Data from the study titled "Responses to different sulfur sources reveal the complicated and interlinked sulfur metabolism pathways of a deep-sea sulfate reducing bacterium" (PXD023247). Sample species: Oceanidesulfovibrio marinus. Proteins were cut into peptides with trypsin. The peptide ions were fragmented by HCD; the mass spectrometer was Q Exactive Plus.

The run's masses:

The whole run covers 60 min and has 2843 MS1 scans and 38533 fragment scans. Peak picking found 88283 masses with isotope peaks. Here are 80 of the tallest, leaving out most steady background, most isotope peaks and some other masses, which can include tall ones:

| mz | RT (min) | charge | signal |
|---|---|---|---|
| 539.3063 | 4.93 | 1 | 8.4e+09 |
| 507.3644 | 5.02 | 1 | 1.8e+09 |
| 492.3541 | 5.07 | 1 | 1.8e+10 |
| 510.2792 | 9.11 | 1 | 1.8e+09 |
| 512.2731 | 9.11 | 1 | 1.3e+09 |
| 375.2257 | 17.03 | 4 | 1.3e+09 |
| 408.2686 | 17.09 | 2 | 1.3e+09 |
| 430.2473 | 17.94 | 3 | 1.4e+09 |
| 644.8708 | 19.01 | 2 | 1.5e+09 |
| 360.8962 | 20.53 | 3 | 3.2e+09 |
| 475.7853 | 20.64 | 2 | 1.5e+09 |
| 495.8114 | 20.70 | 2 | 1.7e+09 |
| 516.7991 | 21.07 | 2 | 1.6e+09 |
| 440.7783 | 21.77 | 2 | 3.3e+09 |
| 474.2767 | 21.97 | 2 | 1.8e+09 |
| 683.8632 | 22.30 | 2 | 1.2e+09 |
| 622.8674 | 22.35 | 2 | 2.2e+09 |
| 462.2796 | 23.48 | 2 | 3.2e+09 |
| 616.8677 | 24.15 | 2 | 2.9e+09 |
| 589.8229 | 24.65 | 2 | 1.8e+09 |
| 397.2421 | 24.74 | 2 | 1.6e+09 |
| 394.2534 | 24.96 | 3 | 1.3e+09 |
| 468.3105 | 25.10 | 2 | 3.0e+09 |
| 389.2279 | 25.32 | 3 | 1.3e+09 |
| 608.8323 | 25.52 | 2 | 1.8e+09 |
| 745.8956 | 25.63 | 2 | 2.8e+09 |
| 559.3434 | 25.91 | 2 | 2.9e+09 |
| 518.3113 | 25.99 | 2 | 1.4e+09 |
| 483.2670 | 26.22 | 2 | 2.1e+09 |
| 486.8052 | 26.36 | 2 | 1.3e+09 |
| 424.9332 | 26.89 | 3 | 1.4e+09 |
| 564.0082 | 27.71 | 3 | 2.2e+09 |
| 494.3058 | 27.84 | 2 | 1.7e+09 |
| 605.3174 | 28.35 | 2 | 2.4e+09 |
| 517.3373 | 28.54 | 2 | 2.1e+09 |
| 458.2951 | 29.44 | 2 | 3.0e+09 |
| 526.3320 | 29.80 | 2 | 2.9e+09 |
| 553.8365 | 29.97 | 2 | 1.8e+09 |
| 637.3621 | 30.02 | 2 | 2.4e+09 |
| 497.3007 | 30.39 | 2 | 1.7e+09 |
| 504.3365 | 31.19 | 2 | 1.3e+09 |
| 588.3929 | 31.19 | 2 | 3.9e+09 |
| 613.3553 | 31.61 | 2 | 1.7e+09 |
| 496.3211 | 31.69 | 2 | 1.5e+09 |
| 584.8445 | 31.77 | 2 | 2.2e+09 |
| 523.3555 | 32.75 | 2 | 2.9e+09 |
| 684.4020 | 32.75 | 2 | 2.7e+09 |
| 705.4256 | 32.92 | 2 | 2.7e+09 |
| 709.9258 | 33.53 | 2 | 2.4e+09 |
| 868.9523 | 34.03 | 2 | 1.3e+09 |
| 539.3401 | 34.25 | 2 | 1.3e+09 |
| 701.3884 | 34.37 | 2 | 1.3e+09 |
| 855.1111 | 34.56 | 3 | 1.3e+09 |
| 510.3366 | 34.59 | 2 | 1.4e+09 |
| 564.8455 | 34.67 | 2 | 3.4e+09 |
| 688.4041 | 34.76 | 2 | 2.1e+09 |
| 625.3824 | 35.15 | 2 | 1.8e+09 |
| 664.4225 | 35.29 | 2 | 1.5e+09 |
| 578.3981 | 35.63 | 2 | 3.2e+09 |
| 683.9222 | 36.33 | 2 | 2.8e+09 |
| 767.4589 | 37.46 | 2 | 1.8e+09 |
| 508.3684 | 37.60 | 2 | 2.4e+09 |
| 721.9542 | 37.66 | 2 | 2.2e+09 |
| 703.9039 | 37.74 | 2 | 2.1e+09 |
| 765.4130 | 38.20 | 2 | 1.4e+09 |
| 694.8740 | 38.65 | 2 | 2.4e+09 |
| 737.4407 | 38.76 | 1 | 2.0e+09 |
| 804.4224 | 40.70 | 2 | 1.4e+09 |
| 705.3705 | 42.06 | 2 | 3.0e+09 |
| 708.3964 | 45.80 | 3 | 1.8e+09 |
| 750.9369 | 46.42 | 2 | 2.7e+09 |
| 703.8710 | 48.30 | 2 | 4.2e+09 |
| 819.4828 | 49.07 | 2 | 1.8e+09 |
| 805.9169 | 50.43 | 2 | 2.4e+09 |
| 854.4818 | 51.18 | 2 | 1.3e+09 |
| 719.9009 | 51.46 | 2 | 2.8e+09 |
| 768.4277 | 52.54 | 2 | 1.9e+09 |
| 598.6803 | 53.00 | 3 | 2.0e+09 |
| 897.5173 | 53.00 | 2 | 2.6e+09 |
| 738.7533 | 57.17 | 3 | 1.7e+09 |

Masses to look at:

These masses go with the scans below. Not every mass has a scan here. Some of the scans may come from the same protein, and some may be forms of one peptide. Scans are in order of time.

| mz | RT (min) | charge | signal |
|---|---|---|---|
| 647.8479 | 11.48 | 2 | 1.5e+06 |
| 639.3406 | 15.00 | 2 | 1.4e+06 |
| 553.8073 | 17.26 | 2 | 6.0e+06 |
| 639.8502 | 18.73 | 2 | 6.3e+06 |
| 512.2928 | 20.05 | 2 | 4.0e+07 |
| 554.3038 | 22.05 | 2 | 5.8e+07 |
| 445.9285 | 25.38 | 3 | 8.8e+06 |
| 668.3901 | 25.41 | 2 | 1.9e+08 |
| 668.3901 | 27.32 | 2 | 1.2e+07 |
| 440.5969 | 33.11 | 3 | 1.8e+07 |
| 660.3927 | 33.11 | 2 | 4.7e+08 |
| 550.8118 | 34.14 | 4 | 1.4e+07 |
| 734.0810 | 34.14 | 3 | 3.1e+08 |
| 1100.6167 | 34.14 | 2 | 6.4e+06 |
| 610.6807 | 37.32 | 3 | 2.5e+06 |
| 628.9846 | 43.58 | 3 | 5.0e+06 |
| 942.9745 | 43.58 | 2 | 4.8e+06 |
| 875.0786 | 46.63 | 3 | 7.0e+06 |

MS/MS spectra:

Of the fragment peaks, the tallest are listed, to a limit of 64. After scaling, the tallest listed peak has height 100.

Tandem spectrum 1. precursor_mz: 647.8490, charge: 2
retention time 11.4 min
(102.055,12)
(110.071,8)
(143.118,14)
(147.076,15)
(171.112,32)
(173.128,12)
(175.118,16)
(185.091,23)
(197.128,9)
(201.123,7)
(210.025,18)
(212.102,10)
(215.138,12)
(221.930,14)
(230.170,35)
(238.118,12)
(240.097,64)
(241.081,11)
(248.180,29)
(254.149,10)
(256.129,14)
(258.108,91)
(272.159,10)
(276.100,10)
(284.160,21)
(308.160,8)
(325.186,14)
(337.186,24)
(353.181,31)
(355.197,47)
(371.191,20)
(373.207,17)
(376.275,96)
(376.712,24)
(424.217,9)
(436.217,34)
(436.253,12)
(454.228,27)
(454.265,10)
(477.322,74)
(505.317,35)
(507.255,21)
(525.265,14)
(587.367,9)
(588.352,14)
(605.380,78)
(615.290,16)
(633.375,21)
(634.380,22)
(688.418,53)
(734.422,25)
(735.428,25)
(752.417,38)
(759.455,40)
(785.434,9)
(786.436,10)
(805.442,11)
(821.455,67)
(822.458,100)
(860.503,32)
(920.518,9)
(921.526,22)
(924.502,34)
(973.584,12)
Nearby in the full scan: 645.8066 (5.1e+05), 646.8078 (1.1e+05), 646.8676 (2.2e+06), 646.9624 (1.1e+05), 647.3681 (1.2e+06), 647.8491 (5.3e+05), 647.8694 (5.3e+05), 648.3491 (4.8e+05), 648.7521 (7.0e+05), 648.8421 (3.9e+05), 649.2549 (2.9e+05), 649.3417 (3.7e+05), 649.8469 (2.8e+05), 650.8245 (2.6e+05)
Call: EQLTAM[Oxidation]QTK[TMT6plex] (0.99)
From: OmpH family outer membrane protein (E8L03_09855, A0ABX6NF63)
Peaks accounted for: 102.055 = a1 | 230.170 = intact tag | 240.097 = b2-H2O | 241.081 = b2-NH3 | 258.108 = b2 | 353.181 = b3-H2O | 371.191 = b3 | 376.275 = y1 | 376.712 = y4²⁺ | 454.228 = b4-H2O | 477.322 = y2 | 525.265 = b5-H2O | 587.367 = y3-H2O | 588.352 = y3-NH3 | 605.380 = y3 | 688.418 = y4-CH4SO | 752.417 = y4 | 759.455 = y5-CH4SO | 805.442 = y5-H2O | 860.503 = y6-CH4SO | 924.502 = y6 | 973.584 = y7-CH4SO

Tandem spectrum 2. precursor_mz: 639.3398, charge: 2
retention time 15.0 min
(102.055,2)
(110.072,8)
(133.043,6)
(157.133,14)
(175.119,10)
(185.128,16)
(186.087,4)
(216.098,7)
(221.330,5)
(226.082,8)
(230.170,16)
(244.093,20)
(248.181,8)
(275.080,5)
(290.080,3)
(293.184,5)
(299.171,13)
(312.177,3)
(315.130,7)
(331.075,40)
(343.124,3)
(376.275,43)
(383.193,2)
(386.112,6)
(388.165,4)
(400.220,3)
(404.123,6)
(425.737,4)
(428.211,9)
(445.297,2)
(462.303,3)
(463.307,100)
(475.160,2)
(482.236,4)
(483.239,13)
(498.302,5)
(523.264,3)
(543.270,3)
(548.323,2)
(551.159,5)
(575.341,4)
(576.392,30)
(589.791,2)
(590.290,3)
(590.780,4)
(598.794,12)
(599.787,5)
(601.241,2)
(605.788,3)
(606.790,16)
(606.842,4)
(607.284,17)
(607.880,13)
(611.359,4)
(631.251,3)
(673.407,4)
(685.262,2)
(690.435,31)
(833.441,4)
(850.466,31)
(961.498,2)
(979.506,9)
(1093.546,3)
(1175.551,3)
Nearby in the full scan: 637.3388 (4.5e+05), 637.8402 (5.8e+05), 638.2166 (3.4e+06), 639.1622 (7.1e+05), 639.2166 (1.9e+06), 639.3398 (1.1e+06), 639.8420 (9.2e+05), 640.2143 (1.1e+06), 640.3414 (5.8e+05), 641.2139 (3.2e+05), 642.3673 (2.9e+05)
Call: LANEC[Carbamidomethyl]NLSK[TMT6plex] (0.99)
From: DUF2207 domain-containing protein (DQK91_17735, A0A6P1ZFX4)
Peaks accounted for: 102.055 = imm(E) | 133.043 = imm(C(cam)) | 157.133 = a2 | 185.128 = b2 | 186.087 = int. AN | 216.098 = int. NE-CO | 226.082 = int. NE-H2O | 230.170 = intact tag | 244.093 = int. NE | 275.080 = int. C[Carbamidomethyl]N | 290.080 = int. EC[Carbamidomethyl] | 299.171 = b3 | 315.130 = int. ANE | 376.275 = y1 | 386.112 = int. NEC[Carbamidomethyl]-H2O | 388.165 = int. C[Carbamidomethyl]NL | 400.220 = a4 | 404.123 = int. NEC[Carbamidomethyl] | 425.737 = y5²⁺ | 428.211 = b4 | 445.297 = y2-H2O | 463.307 = y2 | 475.160 = int. ANEC[Carbamidomethyl] | 576.392 = y3 | 673.407 = y4-NH3 | 685.262 = b6-NH3 | 690.435 = y4 | 833.441 = y5-NH3 | 850.466 = y5 | 961.498 = y6-H2O | 979.506 = y6 | 1093.546 = y7

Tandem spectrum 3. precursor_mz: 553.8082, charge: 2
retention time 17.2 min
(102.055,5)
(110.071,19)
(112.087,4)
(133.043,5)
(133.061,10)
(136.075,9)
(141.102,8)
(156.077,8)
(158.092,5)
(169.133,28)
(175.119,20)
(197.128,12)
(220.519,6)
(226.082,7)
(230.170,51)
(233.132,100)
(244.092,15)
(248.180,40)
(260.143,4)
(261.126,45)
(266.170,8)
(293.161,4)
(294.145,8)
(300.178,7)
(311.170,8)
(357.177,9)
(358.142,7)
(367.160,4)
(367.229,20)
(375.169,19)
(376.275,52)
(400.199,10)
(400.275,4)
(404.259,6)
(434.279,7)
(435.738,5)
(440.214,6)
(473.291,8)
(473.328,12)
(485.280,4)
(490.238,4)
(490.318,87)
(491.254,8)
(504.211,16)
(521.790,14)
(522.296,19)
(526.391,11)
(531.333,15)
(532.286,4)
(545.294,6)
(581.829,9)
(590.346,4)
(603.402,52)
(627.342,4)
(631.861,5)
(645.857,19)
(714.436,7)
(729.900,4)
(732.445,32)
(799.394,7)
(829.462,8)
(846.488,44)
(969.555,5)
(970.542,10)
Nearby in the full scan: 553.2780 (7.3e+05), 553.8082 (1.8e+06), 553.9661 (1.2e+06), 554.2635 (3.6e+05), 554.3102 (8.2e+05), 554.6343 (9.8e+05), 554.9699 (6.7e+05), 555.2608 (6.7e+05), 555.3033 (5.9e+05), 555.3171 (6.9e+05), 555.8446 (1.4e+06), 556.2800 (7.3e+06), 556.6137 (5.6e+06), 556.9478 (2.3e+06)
Call: M[Oxidation]LNELNK[TMT6plex] (0.99)
From: OmpH family outer membrane protein (E8L03_09855, A0ABX6NF63)
Peaks accounted for: 102.055 = imm(E) | 197.128 = b2-CH4SO | 226.082 = int. NE-H2O | 230.170 = intact tag | 233.132 = a2 | 244.092 = int. NE | 261.126 = b2 | 311.170 = b3-CH4SO | 357.177 = int. LNE | 358.142 = b3-NH3 | 375.169 = b3 | 376.275 = y1 | 440.214 = b4-CH4SO | 473.291 = y2-NH3 | 490.318 = y2 | 504.211 = b4 | 545.294 = precursor-NH3²⁺ | 603.402 = y3 | 714.436 = y4-H2O | 732.445 = y4 | 829.462 = y5-NH3 | 846.488 = y5

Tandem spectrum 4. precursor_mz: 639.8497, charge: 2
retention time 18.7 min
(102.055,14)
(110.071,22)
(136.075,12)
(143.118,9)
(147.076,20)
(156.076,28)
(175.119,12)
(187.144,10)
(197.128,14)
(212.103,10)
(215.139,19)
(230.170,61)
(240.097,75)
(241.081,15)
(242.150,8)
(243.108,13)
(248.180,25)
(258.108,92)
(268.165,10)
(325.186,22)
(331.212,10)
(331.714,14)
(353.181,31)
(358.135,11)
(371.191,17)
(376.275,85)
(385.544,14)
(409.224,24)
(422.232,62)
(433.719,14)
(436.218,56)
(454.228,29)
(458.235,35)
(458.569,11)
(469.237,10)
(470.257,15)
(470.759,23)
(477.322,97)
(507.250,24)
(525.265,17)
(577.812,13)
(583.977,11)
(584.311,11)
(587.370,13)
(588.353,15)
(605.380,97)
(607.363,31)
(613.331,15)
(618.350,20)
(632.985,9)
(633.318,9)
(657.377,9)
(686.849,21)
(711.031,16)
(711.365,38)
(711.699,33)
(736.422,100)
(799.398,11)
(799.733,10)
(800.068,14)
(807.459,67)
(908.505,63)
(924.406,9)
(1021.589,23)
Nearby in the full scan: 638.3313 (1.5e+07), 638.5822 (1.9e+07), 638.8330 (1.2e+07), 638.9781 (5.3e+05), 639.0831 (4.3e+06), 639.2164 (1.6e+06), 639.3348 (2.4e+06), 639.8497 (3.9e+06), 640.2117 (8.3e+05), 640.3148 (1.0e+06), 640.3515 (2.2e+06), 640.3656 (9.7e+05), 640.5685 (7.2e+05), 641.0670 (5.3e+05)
Against scan 1, the neutral mass is about 16.00 Da lighter. Shared peaks include that scan's b2, b3, y1, y2 and y3. Shifted by that mass: scan 1's y4 to 736.422, y6 to 908.505.
Call: EQLTAMQTK[TMT6plex] (0.99)
From: OmpH family outer membrane protein (E8L03_09855, A0ABX6NF63)
Peaks accounted for: 102.055 = a1 | 187.144 = int. LT-CO | 197.128 = int. LT-H2O | 215.139 = int. LT | 230.170 = intact tag | 240.097 = b2-H2O | 241.081 = b2-NH3 | 242.150 = int. QL | 258.108 = b2 | 353.181 = b3-H2O | 371.191 = b3 | 376.275 = y1 | 454.228 = b4-H2O | 477.322 = y2 | 525.265 = b5-H2O | 587.370 = y3-H2O | 588.353 = y3-NH3 | 605.380 = y3 | 736.422 = y4 | 807.459 = y5 | 908.505 = y6 | 1021.589 = y7

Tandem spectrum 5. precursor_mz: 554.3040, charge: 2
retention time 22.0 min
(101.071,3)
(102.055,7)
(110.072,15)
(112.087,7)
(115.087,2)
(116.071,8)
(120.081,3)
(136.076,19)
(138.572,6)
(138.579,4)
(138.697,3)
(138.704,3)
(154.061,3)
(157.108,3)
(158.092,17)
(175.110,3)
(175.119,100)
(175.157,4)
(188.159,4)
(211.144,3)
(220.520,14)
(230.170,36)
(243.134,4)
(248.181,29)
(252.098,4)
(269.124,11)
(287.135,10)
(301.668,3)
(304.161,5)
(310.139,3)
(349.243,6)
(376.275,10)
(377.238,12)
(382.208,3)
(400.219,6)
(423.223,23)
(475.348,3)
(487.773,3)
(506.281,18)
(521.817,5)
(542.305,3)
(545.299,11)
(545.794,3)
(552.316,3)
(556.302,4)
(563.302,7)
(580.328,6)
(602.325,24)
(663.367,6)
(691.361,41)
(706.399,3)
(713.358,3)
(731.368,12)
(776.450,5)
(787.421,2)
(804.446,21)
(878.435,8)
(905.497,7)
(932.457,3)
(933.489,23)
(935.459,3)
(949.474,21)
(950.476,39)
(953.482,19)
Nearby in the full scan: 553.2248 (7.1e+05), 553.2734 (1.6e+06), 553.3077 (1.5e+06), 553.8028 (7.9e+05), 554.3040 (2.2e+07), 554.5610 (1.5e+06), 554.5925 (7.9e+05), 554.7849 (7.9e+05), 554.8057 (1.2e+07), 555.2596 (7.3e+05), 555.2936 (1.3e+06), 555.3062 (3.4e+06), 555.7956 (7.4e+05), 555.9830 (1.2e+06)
Call: [TMT6plex]-FEGQLER (0.99)
From: DUF2207 domain-containing protein (DQK91_17735, A0A6P1ZFX4)
Peaks accounted for: 101.071 = imm(Q) | 102.055 = imm(E) | 112.087 = imm(R-NH3) | 120.081 = imm(F) | 157.108 = y1-H2O | 158.092 = y1-NH3 | 175.119 = y1 | 230.170 = intact tag | 243.134 = int. LE | 287.135 = y2-NH3 | 301.668 = y5²⁺ | 304.161 = y2 | 349.243 = a1 | 377.238 = b1 | 400.219 = y3-NH3 | 506.281 = b2 | 545.299 = y4 | 545.794 = precursor-NH3²⁺ | 563.302 = b3 | 602.325 = y5 | 663.367 = a4 | 691.361 = b4 | 713.358 = y6-H2O | 731.368 = y6 | 776.450 = a5 | 787.421 = b5-NH3 | 804.446 = b5 | 905.497 = a6 | 933.489 = b6

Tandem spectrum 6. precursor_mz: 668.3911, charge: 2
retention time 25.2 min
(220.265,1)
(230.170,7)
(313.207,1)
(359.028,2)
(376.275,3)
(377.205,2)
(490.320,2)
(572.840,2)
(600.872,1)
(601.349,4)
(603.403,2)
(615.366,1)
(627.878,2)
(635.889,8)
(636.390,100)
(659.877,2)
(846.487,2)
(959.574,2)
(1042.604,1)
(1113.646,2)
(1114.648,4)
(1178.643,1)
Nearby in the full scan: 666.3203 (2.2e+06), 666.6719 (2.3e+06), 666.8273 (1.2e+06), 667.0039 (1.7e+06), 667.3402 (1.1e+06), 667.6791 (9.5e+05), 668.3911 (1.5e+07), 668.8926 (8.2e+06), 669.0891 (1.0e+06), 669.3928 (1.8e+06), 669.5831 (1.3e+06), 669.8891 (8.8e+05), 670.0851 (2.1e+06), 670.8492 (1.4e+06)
Relative to scan 3, the neutral mass is about 229.17 Da heavier. The peaks in common include that scan's y1, y2, y3 and y5.
Call: [TMT6plex]-M[Oxidation]LNELNK[TMT6plex] (0.90)
From: OmpH family outer membrane protein (E8L03_09855, A0ABX6NF63)
Peaks accounted for: 230.170 = intact tag | 376.275 = y1 | 377.205 = b1 | 490.320 = y2 | 603.403 = y3 | 636.390 = precursor-CH4SO²⁺ | 659.877 = precursor-NH3²⁺ | 846.487 = y5 | 959.574 = y6

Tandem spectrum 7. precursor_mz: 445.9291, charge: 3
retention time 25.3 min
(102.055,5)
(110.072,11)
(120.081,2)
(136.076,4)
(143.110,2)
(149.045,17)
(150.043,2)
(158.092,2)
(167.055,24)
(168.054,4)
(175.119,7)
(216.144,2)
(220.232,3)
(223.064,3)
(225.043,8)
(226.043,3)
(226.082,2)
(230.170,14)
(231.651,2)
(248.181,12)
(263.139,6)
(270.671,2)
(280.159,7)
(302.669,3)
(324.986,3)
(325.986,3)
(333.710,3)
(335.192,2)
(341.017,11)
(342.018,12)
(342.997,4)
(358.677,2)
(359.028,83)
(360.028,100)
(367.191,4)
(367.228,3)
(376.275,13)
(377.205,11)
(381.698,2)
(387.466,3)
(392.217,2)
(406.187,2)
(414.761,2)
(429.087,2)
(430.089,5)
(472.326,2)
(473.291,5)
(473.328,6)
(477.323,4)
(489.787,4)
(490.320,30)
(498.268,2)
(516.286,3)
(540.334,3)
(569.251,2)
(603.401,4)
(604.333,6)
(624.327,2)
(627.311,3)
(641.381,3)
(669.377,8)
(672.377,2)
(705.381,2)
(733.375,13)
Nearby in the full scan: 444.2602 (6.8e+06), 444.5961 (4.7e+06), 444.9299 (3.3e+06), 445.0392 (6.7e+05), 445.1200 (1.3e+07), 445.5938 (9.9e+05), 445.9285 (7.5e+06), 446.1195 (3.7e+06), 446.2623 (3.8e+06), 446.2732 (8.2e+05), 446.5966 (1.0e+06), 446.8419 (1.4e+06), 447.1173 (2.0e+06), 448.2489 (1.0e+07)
Same neutral mass as scan 6, in a different charge state and at about the same time. The peaks in common include scan 6's b1, y1, y2 and y3.
Call: [TMT6plex]-M[Oxidation]LNELNK[TMT6plex] (0.99)
From: OmpH family outer membrane protein (E8L03_09855, A0ABX6NF63)
Peaks accounted for: 102.055 = imm(E) | 230.170 = intact tag | 376.275 = y1 | 377.205 = b1 | 473.291 = y2-NH3 | 490.320 = y2 | 540.334 = b3-CH4SO | 603.401 = y3 | 604.333 = b3 | 669.377 = b4-CH4SO | 705.381 = a4 | 733.375 = b4

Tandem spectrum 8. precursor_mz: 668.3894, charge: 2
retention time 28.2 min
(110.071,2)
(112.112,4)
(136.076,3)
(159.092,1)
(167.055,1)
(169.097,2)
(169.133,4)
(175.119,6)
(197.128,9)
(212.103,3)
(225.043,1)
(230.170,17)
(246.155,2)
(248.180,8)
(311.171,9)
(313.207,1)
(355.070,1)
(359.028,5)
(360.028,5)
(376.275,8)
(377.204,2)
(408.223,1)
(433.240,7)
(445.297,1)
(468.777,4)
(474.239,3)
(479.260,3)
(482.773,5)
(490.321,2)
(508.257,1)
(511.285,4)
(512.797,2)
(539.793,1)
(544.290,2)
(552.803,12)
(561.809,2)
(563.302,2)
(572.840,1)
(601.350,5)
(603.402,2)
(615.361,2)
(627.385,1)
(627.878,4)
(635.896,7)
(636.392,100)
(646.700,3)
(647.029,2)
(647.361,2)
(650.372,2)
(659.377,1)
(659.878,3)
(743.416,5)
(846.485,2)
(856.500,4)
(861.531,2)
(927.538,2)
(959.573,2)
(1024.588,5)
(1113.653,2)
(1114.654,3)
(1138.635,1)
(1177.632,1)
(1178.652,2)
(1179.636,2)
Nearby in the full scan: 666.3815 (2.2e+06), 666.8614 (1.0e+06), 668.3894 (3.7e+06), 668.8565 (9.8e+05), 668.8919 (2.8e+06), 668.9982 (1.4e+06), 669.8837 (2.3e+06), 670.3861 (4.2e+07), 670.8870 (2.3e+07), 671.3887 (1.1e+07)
The same neutral mass as scan 7, at another charge, but 3 min later. Shared peaks include scan 7's b1, y1, y2 and y3.
Call: [TMT6plex]-M[Oxidation]LNELNK[TMT6plex] (0.90)
From: OmpH family outer membrane protein (E8L03_09855, A0ABX6NF63)
Peaks accounted for: 230.170 = intact tag | 376.275 = y1 | 377.204 = b1 | 490.321 = y2 | 603.402 = y3 | 636.392 = precursor-CH4SO²⁺ | 659.377 = precursor-H2O²⁺ | 659.878 = precursor-NH3²⁺ | 846.485 = y5 | 959.573 = y6

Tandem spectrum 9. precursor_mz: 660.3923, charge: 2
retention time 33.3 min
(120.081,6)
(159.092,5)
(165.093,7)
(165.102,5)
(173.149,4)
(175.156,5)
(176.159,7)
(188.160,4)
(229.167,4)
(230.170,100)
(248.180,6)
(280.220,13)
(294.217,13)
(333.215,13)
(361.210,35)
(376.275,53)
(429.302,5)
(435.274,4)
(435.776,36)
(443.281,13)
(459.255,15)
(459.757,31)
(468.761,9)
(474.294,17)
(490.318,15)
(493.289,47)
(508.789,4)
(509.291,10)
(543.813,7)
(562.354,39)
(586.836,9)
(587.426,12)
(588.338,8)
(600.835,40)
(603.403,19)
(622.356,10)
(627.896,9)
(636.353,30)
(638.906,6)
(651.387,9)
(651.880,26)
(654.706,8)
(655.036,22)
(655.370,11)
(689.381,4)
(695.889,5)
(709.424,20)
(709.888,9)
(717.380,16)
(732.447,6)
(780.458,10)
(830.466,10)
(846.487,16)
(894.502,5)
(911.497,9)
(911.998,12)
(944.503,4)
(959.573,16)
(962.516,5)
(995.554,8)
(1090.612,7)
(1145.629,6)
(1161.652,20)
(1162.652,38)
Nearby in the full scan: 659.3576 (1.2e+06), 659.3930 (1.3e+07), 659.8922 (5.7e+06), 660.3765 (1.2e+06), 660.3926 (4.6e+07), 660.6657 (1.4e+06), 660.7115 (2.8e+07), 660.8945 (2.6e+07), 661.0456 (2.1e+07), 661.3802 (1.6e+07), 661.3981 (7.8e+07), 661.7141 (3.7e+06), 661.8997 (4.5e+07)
Against scan 8, this peptide measures about 15.99 Da lighter. Shared peaks include that scan's y1, y2, y3, y5 and y6. Shifted by that mass: scan 8's b1 to 361.210.
Call: [TMT6plex]-MLNELNK[TMT6plex] (0.99)
From: OmpH family outer membrane protein (E8L03_09855, A0ABX6NF63)
Peaks accounted for: 230.170 = intact tag | 333.215 = a1 | 361.210 = b1 | 376.275 = y1 | 474.294 = b2 | 490.318 = y2 | 588.338 = b3 | 603.403 = y3 | 651.387 = precursor-H2O²⁺ | 651.880 = precursor-NH3²⁺ | 689.381 = a4 | 717.380 = b4 | 732.447 = y4 | 830.466 = b5 | 846.487 = y5 | 944.503 = b6 | 959.573 = y6
Apparently also in the isolation window: [TMT6plex]-K[TMT6plex]PADDTNAFWK[TMT6plex] (3+), giving 562.354 = y2 | 709.424 = y3 | 780.458 = y4 | 894.502 = y5 | 995.554 = y6

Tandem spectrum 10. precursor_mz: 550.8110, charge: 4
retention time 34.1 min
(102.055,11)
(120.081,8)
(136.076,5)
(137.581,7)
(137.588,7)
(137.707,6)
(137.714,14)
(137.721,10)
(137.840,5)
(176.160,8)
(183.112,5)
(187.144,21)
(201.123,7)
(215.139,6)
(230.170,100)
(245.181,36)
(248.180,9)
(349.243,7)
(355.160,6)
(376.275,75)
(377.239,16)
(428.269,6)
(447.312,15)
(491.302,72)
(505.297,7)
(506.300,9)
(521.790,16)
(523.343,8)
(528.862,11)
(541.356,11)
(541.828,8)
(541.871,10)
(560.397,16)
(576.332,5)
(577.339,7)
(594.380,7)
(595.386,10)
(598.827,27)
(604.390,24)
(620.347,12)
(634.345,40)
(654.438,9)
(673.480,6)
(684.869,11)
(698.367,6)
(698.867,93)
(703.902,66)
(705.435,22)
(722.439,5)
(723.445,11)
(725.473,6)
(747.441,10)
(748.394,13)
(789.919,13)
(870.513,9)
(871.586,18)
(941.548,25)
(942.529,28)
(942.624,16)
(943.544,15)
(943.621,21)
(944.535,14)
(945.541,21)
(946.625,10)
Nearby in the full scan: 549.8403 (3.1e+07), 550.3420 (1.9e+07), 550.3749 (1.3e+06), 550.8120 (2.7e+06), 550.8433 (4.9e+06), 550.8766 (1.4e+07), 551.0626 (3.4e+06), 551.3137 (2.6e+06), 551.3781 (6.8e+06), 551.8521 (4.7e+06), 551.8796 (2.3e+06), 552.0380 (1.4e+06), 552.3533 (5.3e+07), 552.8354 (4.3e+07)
Call: [TMT6plex]-VDRLEAEPGAEVTLDK[TMT6plex] (0.99)
From: Large ribosomal subunit protein bL21 (rplU, A0A6P1ZKK3)
Peaks accounted for: 102.055 = imm(E) | 230.170 = intact tag | 355.160 = int. AEPG | 376.275 = y1 | 491.302 = y2 | 521.790 = b7²⁺ | 598.827 = b9²⁺ | 604.390 = y3 | 634.345 = b10²⁺ | 698.867 = b11²⁺ | 705.435 = y4 | 748.394 = b12²⁺ | 789.919 = b13-H2O²⁺

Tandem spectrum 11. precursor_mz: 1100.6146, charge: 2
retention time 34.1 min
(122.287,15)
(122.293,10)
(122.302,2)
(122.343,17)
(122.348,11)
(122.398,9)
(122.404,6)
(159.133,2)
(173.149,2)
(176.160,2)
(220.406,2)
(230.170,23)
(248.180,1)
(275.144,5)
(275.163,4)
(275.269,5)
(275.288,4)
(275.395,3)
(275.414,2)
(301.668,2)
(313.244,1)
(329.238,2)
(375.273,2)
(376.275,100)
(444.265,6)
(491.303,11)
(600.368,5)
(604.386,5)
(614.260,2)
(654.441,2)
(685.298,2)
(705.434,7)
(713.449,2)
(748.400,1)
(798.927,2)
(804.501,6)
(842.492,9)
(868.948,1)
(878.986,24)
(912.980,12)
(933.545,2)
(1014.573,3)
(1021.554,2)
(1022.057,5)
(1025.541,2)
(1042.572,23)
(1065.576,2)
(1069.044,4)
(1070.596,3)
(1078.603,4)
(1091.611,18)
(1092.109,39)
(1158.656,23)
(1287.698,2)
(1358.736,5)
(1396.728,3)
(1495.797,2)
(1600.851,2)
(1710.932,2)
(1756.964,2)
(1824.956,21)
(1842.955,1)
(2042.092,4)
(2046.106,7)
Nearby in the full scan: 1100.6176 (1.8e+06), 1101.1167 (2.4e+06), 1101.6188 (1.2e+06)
Same neutral mass as scan 10, in a different charge state and at about the same time. Recurring here: scan 10's b12²⁺, y1, y2, y3 and y4.
Call: [TMT6plex]-VDRLEAEPGAEVTLDK[TMT6plex] (0.99)
From: Large ribosomal subunit protein bL21 (rplU, A0A6P1ZKK3)
Peaks accounted for: 230.170 = intact tag | 329.238 = b1 | 376.275 = y1 | 444.265 = b2 | 491.303 = y2 | 600.368 = b3 | 604.386 = y3 | 705.434 = y4 | 713.449 = b4 | 748.400 = b12²⁺ | 798.927 = b13²⁺ | 804.501 = y5 | 842.492 = b5 | 878.986 = y14²⁺ | 912.980 = b15²⁺ | 933.545 = y6 | 1014.573 = a7 | 1025.541 = b7-NH3 | 1042.572 = b7 | 1091.611 = precursor-H2O²⁺ | 1092.109 = precursor-NH3²⁺ | 1158.656 = y9 | 1287.698 = y10 | 1358.736 = y11 | 1396.728 = b11 | 1495.797 = b12 | 1600.851 = y13 | 1756.964 = y14 | 1824.956 = b15

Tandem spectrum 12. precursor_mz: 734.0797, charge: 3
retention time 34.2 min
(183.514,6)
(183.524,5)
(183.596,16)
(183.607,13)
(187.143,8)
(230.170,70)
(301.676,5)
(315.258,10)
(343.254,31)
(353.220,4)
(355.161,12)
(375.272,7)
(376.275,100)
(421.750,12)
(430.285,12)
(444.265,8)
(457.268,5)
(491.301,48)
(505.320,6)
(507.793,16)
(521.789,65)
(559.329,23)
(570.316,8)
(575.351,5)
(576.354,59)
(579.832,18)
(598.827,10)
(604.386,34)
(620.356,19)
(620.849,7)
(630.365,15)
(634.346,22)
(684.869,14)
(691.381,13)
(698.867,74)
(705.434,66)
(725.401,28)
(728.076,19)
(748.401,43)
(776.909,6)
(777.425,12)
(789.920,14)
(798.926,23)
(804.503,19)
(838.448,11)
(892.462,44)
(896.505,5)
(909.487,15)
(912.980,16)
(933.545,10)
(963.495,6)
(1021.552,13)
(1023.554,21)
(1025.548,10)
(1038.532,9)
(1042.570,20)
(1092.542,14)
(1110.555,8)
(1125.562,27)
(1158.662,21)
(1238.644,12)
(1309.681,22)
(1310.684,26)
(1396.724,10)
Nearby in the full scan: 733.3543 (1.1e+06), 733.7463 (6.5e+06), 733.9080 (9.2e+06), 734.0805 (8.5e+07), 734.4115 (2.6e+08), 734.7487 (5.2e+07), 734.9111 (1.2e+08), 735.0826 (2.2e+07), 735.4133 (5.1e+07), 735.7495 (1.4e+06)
The same neutral mass as scan 10, in a different charge state and at about the same time. The peaks in common include that scan's b9²⁺, b10²⁺, b11²⁺, b12²⁺, y1, y2, y3 and y4.
Call: [TMT6plex]-VDRLEAEPGAEVTLDK[TMT6plex] (0.99)
From: Large ribosomal subunit protein bL21 (rplU, A0A6P1ZKK3)
Peaks accounted for: 230.170 = intact tag | 353.220 = y4²⁺ | 355.161 = int. AEPG | 376.275 = y1 | 421.750 = b5²⁺ | 444.265 = b2 | 457.268 = b6²⁺ | 491.301 = y2 | 521.789 = b7²⁺ | 570.316 = b8²⁺ | 579.832 = y9²⁺ | 598.827 = b9²⁺ | 604.386 = y3 | 634.346 = b10²⁺ | 698.867 = b11²⁺ | 705.434 = y4 | 728.076 = precursor-H2O³⁺ | 748.401 = b12²⁺ | 789.920 = b13-H2O²⁺ | 798.926 = b13²⁺ | 804.503 = y5 | 896.505 = b6-NH3 | 912.980 = b15²⁺ | 933.545 = y6 | 1025.548 = b7-NH3 | 1042.570 = b7 | 1158.662 = y9 | 1396.724 = b11
Apparently also in the isolation window: [TMT6plex]-LSEAFDAEK[TMT6plex] (2+), giving 430.285 = b2 | 505.320 = y2 | 559.329 = b3 | 576.354 = y3 | 630.365 = b4 | 691.381 = y4 | 838.448 = y5 | 892.462 = b6 | 909.487 = y6 | 963.495 = b7 | 1038.532 = y7 | 1092.542 = b8 | 1125.562 = y8

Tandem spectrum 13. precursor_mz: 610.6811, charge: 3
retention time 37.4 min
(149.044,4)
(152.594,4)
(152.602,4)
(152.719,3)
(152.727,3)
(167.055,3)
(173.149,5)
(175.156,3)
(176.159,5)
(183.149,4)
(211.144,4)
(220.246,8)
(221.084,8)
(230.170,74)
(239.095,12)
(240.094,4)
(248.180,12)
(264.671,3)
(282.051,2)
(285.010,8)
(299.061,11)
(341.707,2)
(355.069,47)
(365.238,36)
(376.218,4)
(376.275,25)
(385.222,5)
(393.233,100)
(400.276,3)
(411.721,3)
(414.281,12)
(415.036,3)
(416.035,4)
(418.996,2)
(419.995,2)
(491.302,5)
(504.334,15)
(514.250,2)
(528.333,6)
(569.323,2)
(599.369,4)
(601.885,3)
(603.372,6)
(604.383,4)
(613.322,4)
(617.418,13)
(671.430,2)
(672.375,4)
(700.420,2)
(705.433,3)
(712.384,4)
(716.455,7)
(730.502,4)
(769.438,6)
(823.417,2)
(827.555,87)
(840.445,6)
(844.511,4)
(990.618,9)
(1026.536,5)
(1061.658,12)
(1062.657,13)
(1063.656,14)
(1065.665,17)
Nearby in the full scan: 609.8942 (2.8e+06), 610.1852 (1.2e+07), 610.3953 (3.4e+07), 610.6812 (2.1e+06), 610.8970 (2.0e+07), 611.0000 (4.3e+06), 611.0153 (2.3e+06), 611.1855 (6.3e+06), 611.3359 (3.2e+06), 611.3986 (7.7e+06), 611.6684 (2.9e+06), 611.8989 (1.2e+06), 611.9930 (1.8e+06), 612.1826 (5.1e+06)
Relative to scan 11, the neutral mass is about 370.19 Da lighter. Recurring here: that scan's y1, y2, y3 and y4. Shifted by that mass: scan 11's b7 to 672.375 (b4 here), b11 to 1026.536 (b8 here).
Call: [TMT6plex]-LEAEPGAEVTLDK[TMT6plex] (0.85)
From: Large ribosomal subunit protein bL21 (rplU, A0A6P1ZKK3)
Peaks accounted for: 230.170 = intact tag | 376.275 = y1 | 491.302 = y2 | 604.383 = y3 | 672.375 = b4 | 705.433 = y4 | 1026.536 = b8

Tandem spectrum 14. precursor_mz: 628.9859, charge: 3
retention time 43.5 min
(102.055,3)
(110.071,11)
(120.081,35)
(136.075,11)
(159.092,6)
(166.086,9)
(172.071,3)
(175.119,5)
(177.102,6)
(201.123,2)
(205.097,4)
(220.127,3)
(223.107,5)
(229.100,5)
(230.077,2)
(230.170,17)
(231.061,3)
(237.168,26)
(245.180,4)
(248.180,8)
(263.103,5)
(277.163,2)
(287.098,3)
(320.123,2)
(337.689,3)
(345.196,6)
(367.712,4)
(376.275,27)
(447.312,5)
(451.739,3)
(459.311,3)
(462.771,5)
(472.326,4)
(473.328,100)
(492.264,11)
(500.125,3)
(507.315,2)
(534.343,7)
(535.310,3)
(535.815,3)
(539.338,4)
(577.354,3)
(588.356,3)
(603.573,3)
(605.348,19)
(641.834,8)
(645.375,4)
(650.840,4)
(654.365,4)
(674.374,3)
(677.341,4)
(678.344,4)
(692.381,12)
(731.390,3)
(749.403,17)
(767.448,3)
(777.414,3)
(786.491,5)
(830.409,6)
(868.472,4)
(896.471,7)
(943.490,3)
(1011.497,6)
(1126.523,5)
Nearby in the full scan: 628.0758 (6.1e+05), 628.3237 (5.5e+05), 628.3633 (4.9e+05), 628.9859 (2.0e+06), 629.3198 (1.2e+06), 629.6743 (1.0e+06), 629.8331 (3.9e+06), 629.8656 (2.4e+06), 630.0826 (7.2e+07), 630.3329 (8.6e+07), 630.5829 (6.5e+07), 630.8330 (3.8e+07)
Call: [TMT6plex]-DFLSGFDDNGDPK[TMT6plex] (0.99)
From: DUF2207 domain-containing protein (DQK91_17735, A0A6P1ZFX4)
Peaks accounted for: 120.081 = imm(F) | 172.071 = int. NG | 177.102 = int. GF-CO | 201.123 = int. LS | 205.097 = int. GF | 230.077 = int. DN | 230.170 = intact tag | 231.061 = int. DD | 237.168 = y2²⁺ | 263.103 = int. FD | 287.098 = int. DNG | 320.123 = int. GFD | 345.196 = b1 | 376.275 = y1 | 473.328 = y2 | 492.264 = b2 | 577.354 = a3 | 588.356 = y3 | 605.348 = b3 | 645.375 = y4 | 674.374 = b4-H2O | 692.381 = b4 | 731.390 = b5-H2O | 749.403 = b5 | 868.472 = a6 | 896.471 = b6 | 1011.497 = b7 | 1126.523 = b8

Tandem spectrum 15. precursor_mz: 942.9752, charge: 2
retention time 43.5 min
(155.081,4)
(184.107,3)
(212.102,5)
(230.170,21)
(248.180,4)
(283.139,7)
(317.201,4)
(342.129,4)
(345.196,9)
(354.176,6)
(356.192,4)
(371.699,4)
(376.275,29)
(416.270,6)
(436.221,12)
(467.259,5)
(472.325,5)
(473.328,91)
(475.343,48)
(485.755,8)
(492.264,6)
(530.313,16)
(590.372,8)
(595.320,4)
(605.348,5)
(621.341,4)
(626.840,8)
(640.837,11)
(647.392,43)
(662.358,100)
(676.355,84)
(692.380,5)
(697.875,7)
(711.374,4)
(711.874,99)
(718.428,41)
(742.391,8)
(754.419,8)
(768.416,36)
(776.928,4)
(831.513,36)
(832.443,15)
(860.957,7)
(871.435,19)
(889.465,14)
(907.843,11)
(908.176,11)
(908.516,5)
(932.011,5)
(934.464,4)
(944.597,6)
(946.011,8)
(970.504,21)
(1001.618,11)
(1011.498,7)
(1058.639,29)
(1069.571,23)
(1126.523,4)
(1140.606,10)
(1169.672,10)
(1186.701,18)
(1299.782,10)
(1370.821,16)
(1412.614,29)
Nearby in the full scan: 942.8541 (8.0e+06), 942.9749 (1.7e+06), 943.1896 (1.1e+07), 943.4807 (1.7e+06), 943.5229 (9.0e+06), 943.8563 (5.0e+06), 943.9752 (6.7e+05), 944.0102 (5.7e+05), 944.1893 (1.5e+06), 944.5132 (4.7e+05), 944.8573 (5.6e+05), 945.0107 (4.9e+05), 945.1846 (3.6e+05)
Same neutral mass as scan 14, in a different charge state and at about the same time. Recurring here: scan 14's b1, b2, b3, b4, b7, b8, y1 and y2.
Call: [TMT6plex]-DFLSGFDDNGDPK[TMT6plex] (0.99)
From: DUF2207 domain-containing protein (DQK91_17735, A0A6P1ZFX4)
Peaks accounted for: 230.170 = intact tag | 317.201 = a1 | 345.196 = b1 | 376.275 = y1 | 473.328 = y2 | 492.264 = b2 | 605.348 = b3 | 692.380 = b4 | 742.391 = y5-NH3 | 934.464 = precursor-NH3²⁺ | 1011.498 = b7 | 1126.523 = b8 | 1412.614 = b11

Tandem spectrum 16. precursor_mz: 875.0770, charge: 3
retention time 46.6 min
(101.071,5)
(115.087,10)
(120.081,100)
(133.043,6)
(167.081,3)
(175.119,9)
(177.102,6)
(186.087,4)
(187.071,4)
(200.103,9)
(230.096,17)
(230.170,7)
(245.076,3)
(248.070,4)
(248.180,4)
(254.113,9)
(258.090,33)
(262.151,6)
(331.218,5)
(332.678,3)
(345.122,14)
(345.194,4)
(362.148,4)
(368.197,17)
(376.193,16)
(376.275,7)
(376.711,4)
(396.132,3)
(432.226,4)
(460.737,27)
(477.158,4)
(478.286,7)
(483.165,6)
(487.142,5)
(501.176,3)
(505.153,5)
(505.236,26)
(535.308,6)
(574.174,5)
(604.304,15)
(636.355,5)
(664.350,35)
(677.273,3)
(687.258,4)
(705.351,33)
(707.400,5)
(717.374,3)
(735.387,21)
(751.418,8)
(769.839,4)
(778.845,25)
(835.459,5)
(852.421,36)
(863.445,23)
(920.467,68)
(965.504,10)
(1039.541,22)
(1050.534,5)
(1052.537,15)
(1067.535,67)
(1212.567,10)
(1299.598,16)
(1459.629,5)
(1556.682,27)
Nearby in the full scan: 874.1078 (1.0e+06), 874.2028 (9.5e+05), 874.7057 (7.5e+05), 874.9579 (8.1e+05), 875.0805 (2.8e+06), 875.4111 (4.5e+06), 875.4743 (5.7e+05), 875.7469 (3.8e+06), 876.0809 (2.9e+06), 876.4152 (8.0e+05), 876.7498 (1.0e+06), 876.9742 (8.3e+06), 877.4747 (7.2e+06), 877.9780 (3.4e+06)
Call: [TMT6plex]-TFGEAQGFPC[Carbamidomethyl]SC[Carbamidomethyl]SLFTVENSR (0.99)
From: Uncharacterized protein (DQK91_12800, A0A6P1ZF37)
Peaks accounted for: 101.071 = imm(Q) | 120.081 = imm(F) | 133.043 = imm(C(cam)) | 175.119 = y1 | 186.087 = int. QG | 187.071 = int. GE | 200.103 = int. AQ | 230.096 = int. PC[Carbamidomethyl]-CO | 230.170 = intact tag | 248.070 = int. C[Carbamidomethyl]S | 258.090 = int. PC[Carbamidomethyl] | 262.151 = y2 | 331.218 = b1 | 345.122 = int. PC[Carbamidomethyl]S | 376.193 = y3 | 478.286 = b2 | 505.153 = int. PC[Carbamidomethyl]SC[Carbamidomethyl] | 505.236 = y4 | 535.308 = b3 | 604.304 = y5 | 636.355 = a4 | 664.350 = b4 | 705.351 = y6 | 717.374 = b5-H2O | 735.387 = b5 | 769.839 = y13-H2O²⁺ | 778.845 = y13²⁺ | 852.421 = y7 | 863.445 = b6 | 920.467 = b7 | 965.504 = y8 | 1039.541 = a8 | 1052.537 = y9 | 1067.535 = b8 | 1212.567 = y10 | 1299.598 = y11 | 1459.629 = y12 | 1556.682 = y13

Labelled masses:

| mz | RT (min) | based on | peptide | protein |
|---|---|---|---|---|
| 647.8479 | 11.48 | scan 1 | EQLTAM[Oxidation]QTK[TMT6plex] | OmpH family outer membrane protein (A0ABX6NF63) |
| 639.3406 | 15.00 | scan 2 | LANEC[Carbamidomethyl]NLSK[TMT6plex] | DUF2207 domain-containing protein (A0A6P1ZFX4) |
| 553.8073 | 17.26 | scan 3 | M[Oxidation]LNELNK[TMT6plex] | OmpH family outer membrane protein (A0ABX6NF63) |
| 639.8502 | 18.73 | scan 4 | EQLTAMQTK[TMT6plex] | OmpH family outer membrane protein (A0ABX6NF63) |
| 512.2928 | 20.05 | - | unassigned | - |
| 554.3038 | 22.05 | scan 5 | [TMT6plex]-FEGQLER | DUF2207 domain-containing protein (A0A6P1ZFX4) |
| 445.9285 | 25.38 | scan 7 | [TMT6plex]-M[Oxidation]LNELNK[TMT6plex] | OmpH family outer membrane protein (A0ABX6NF63) |
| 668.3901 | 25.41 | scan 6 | [TMT6plex]-M[Oxidation]LNELNK[TMT6plex] | OmpH family outer membrane protein (A0ABX6NF63) |
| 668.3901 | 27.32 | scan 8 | [TMT6plex]-M[Oxidation]LNELNK[TMT6plex] | OmpH family outer membrane protein (A0ABX6NF63) |
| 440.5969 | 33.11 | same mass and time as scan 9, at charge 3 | [TMT6plex]-MLNELNK[TMT6plex] | OmpH family outer membrane protein (A0ABX6NF63) |
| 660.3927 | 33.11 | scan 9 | [TMT6plex]-MLNELNK[TMT6plex] | OmpH family outer membrane protein (A0ABX6NF63) |
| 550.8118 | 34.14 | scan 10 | [TMT6plex]-VDRLEAEPGAEVTLDK[TMT6plex] | rplU |
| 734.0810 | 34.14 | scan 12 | [TMT6plex]-VDRLEAEPGAEVTLDK[TMT6plex] | rplU |
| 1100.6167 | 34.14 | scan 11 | [TMT6plex]-VDRLEAEPGAEVTLDK[TMT6plex] | rplU |
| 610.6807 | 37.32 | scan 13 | [TMT6plex]-LEAEPGAEVTLDK[TMT6plex] | rplU |
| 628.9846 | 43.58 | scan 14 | [TMT6plex]-DFLSGFDDNGDPK[TMT6plex] | DUF2207 domain-containing protein (A0A6P1ZFX4) |
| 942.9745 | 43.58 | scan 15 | [TMT6plex]-DFLSGFDDNGDPK[TMT6plex] | DUF2207 domain-containing protein (A0A6P1ZFX4) |
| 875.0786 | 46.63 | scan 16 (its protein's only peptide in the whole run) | [TMT6plex]-TFGEAQGFPC[Carbamidomethyl]SC[Carbamidomethyl]SLFTVENSR | Uncharacterized protein (A0A6P1ZF37) (rests on one peptide) |

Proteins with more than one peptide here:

- Scans 1, 3, 4, 6, 7, 8 and 9: 2 peptides of OmpH family outer membrane protein (E8L03_09855, A0ABX6NF63). These scans cover residues 116-122 and 126-134 of its 282 residues.
- Scans 2, 5, 14 and 15: 3 peptides of DUF2207 domain-containing protein (DQK91_17735, A0A6P1ZFX4). These scans cover residues 200-212, 348-356 and 575-581 of its 647 residues.
- Scans 10, 11, 12 and 13: 2 peptides of Large ribosomal subunit protein bL21 (rplU, A0A6P1ZKK3). These scans cover residues 22-37 of its 101 residues.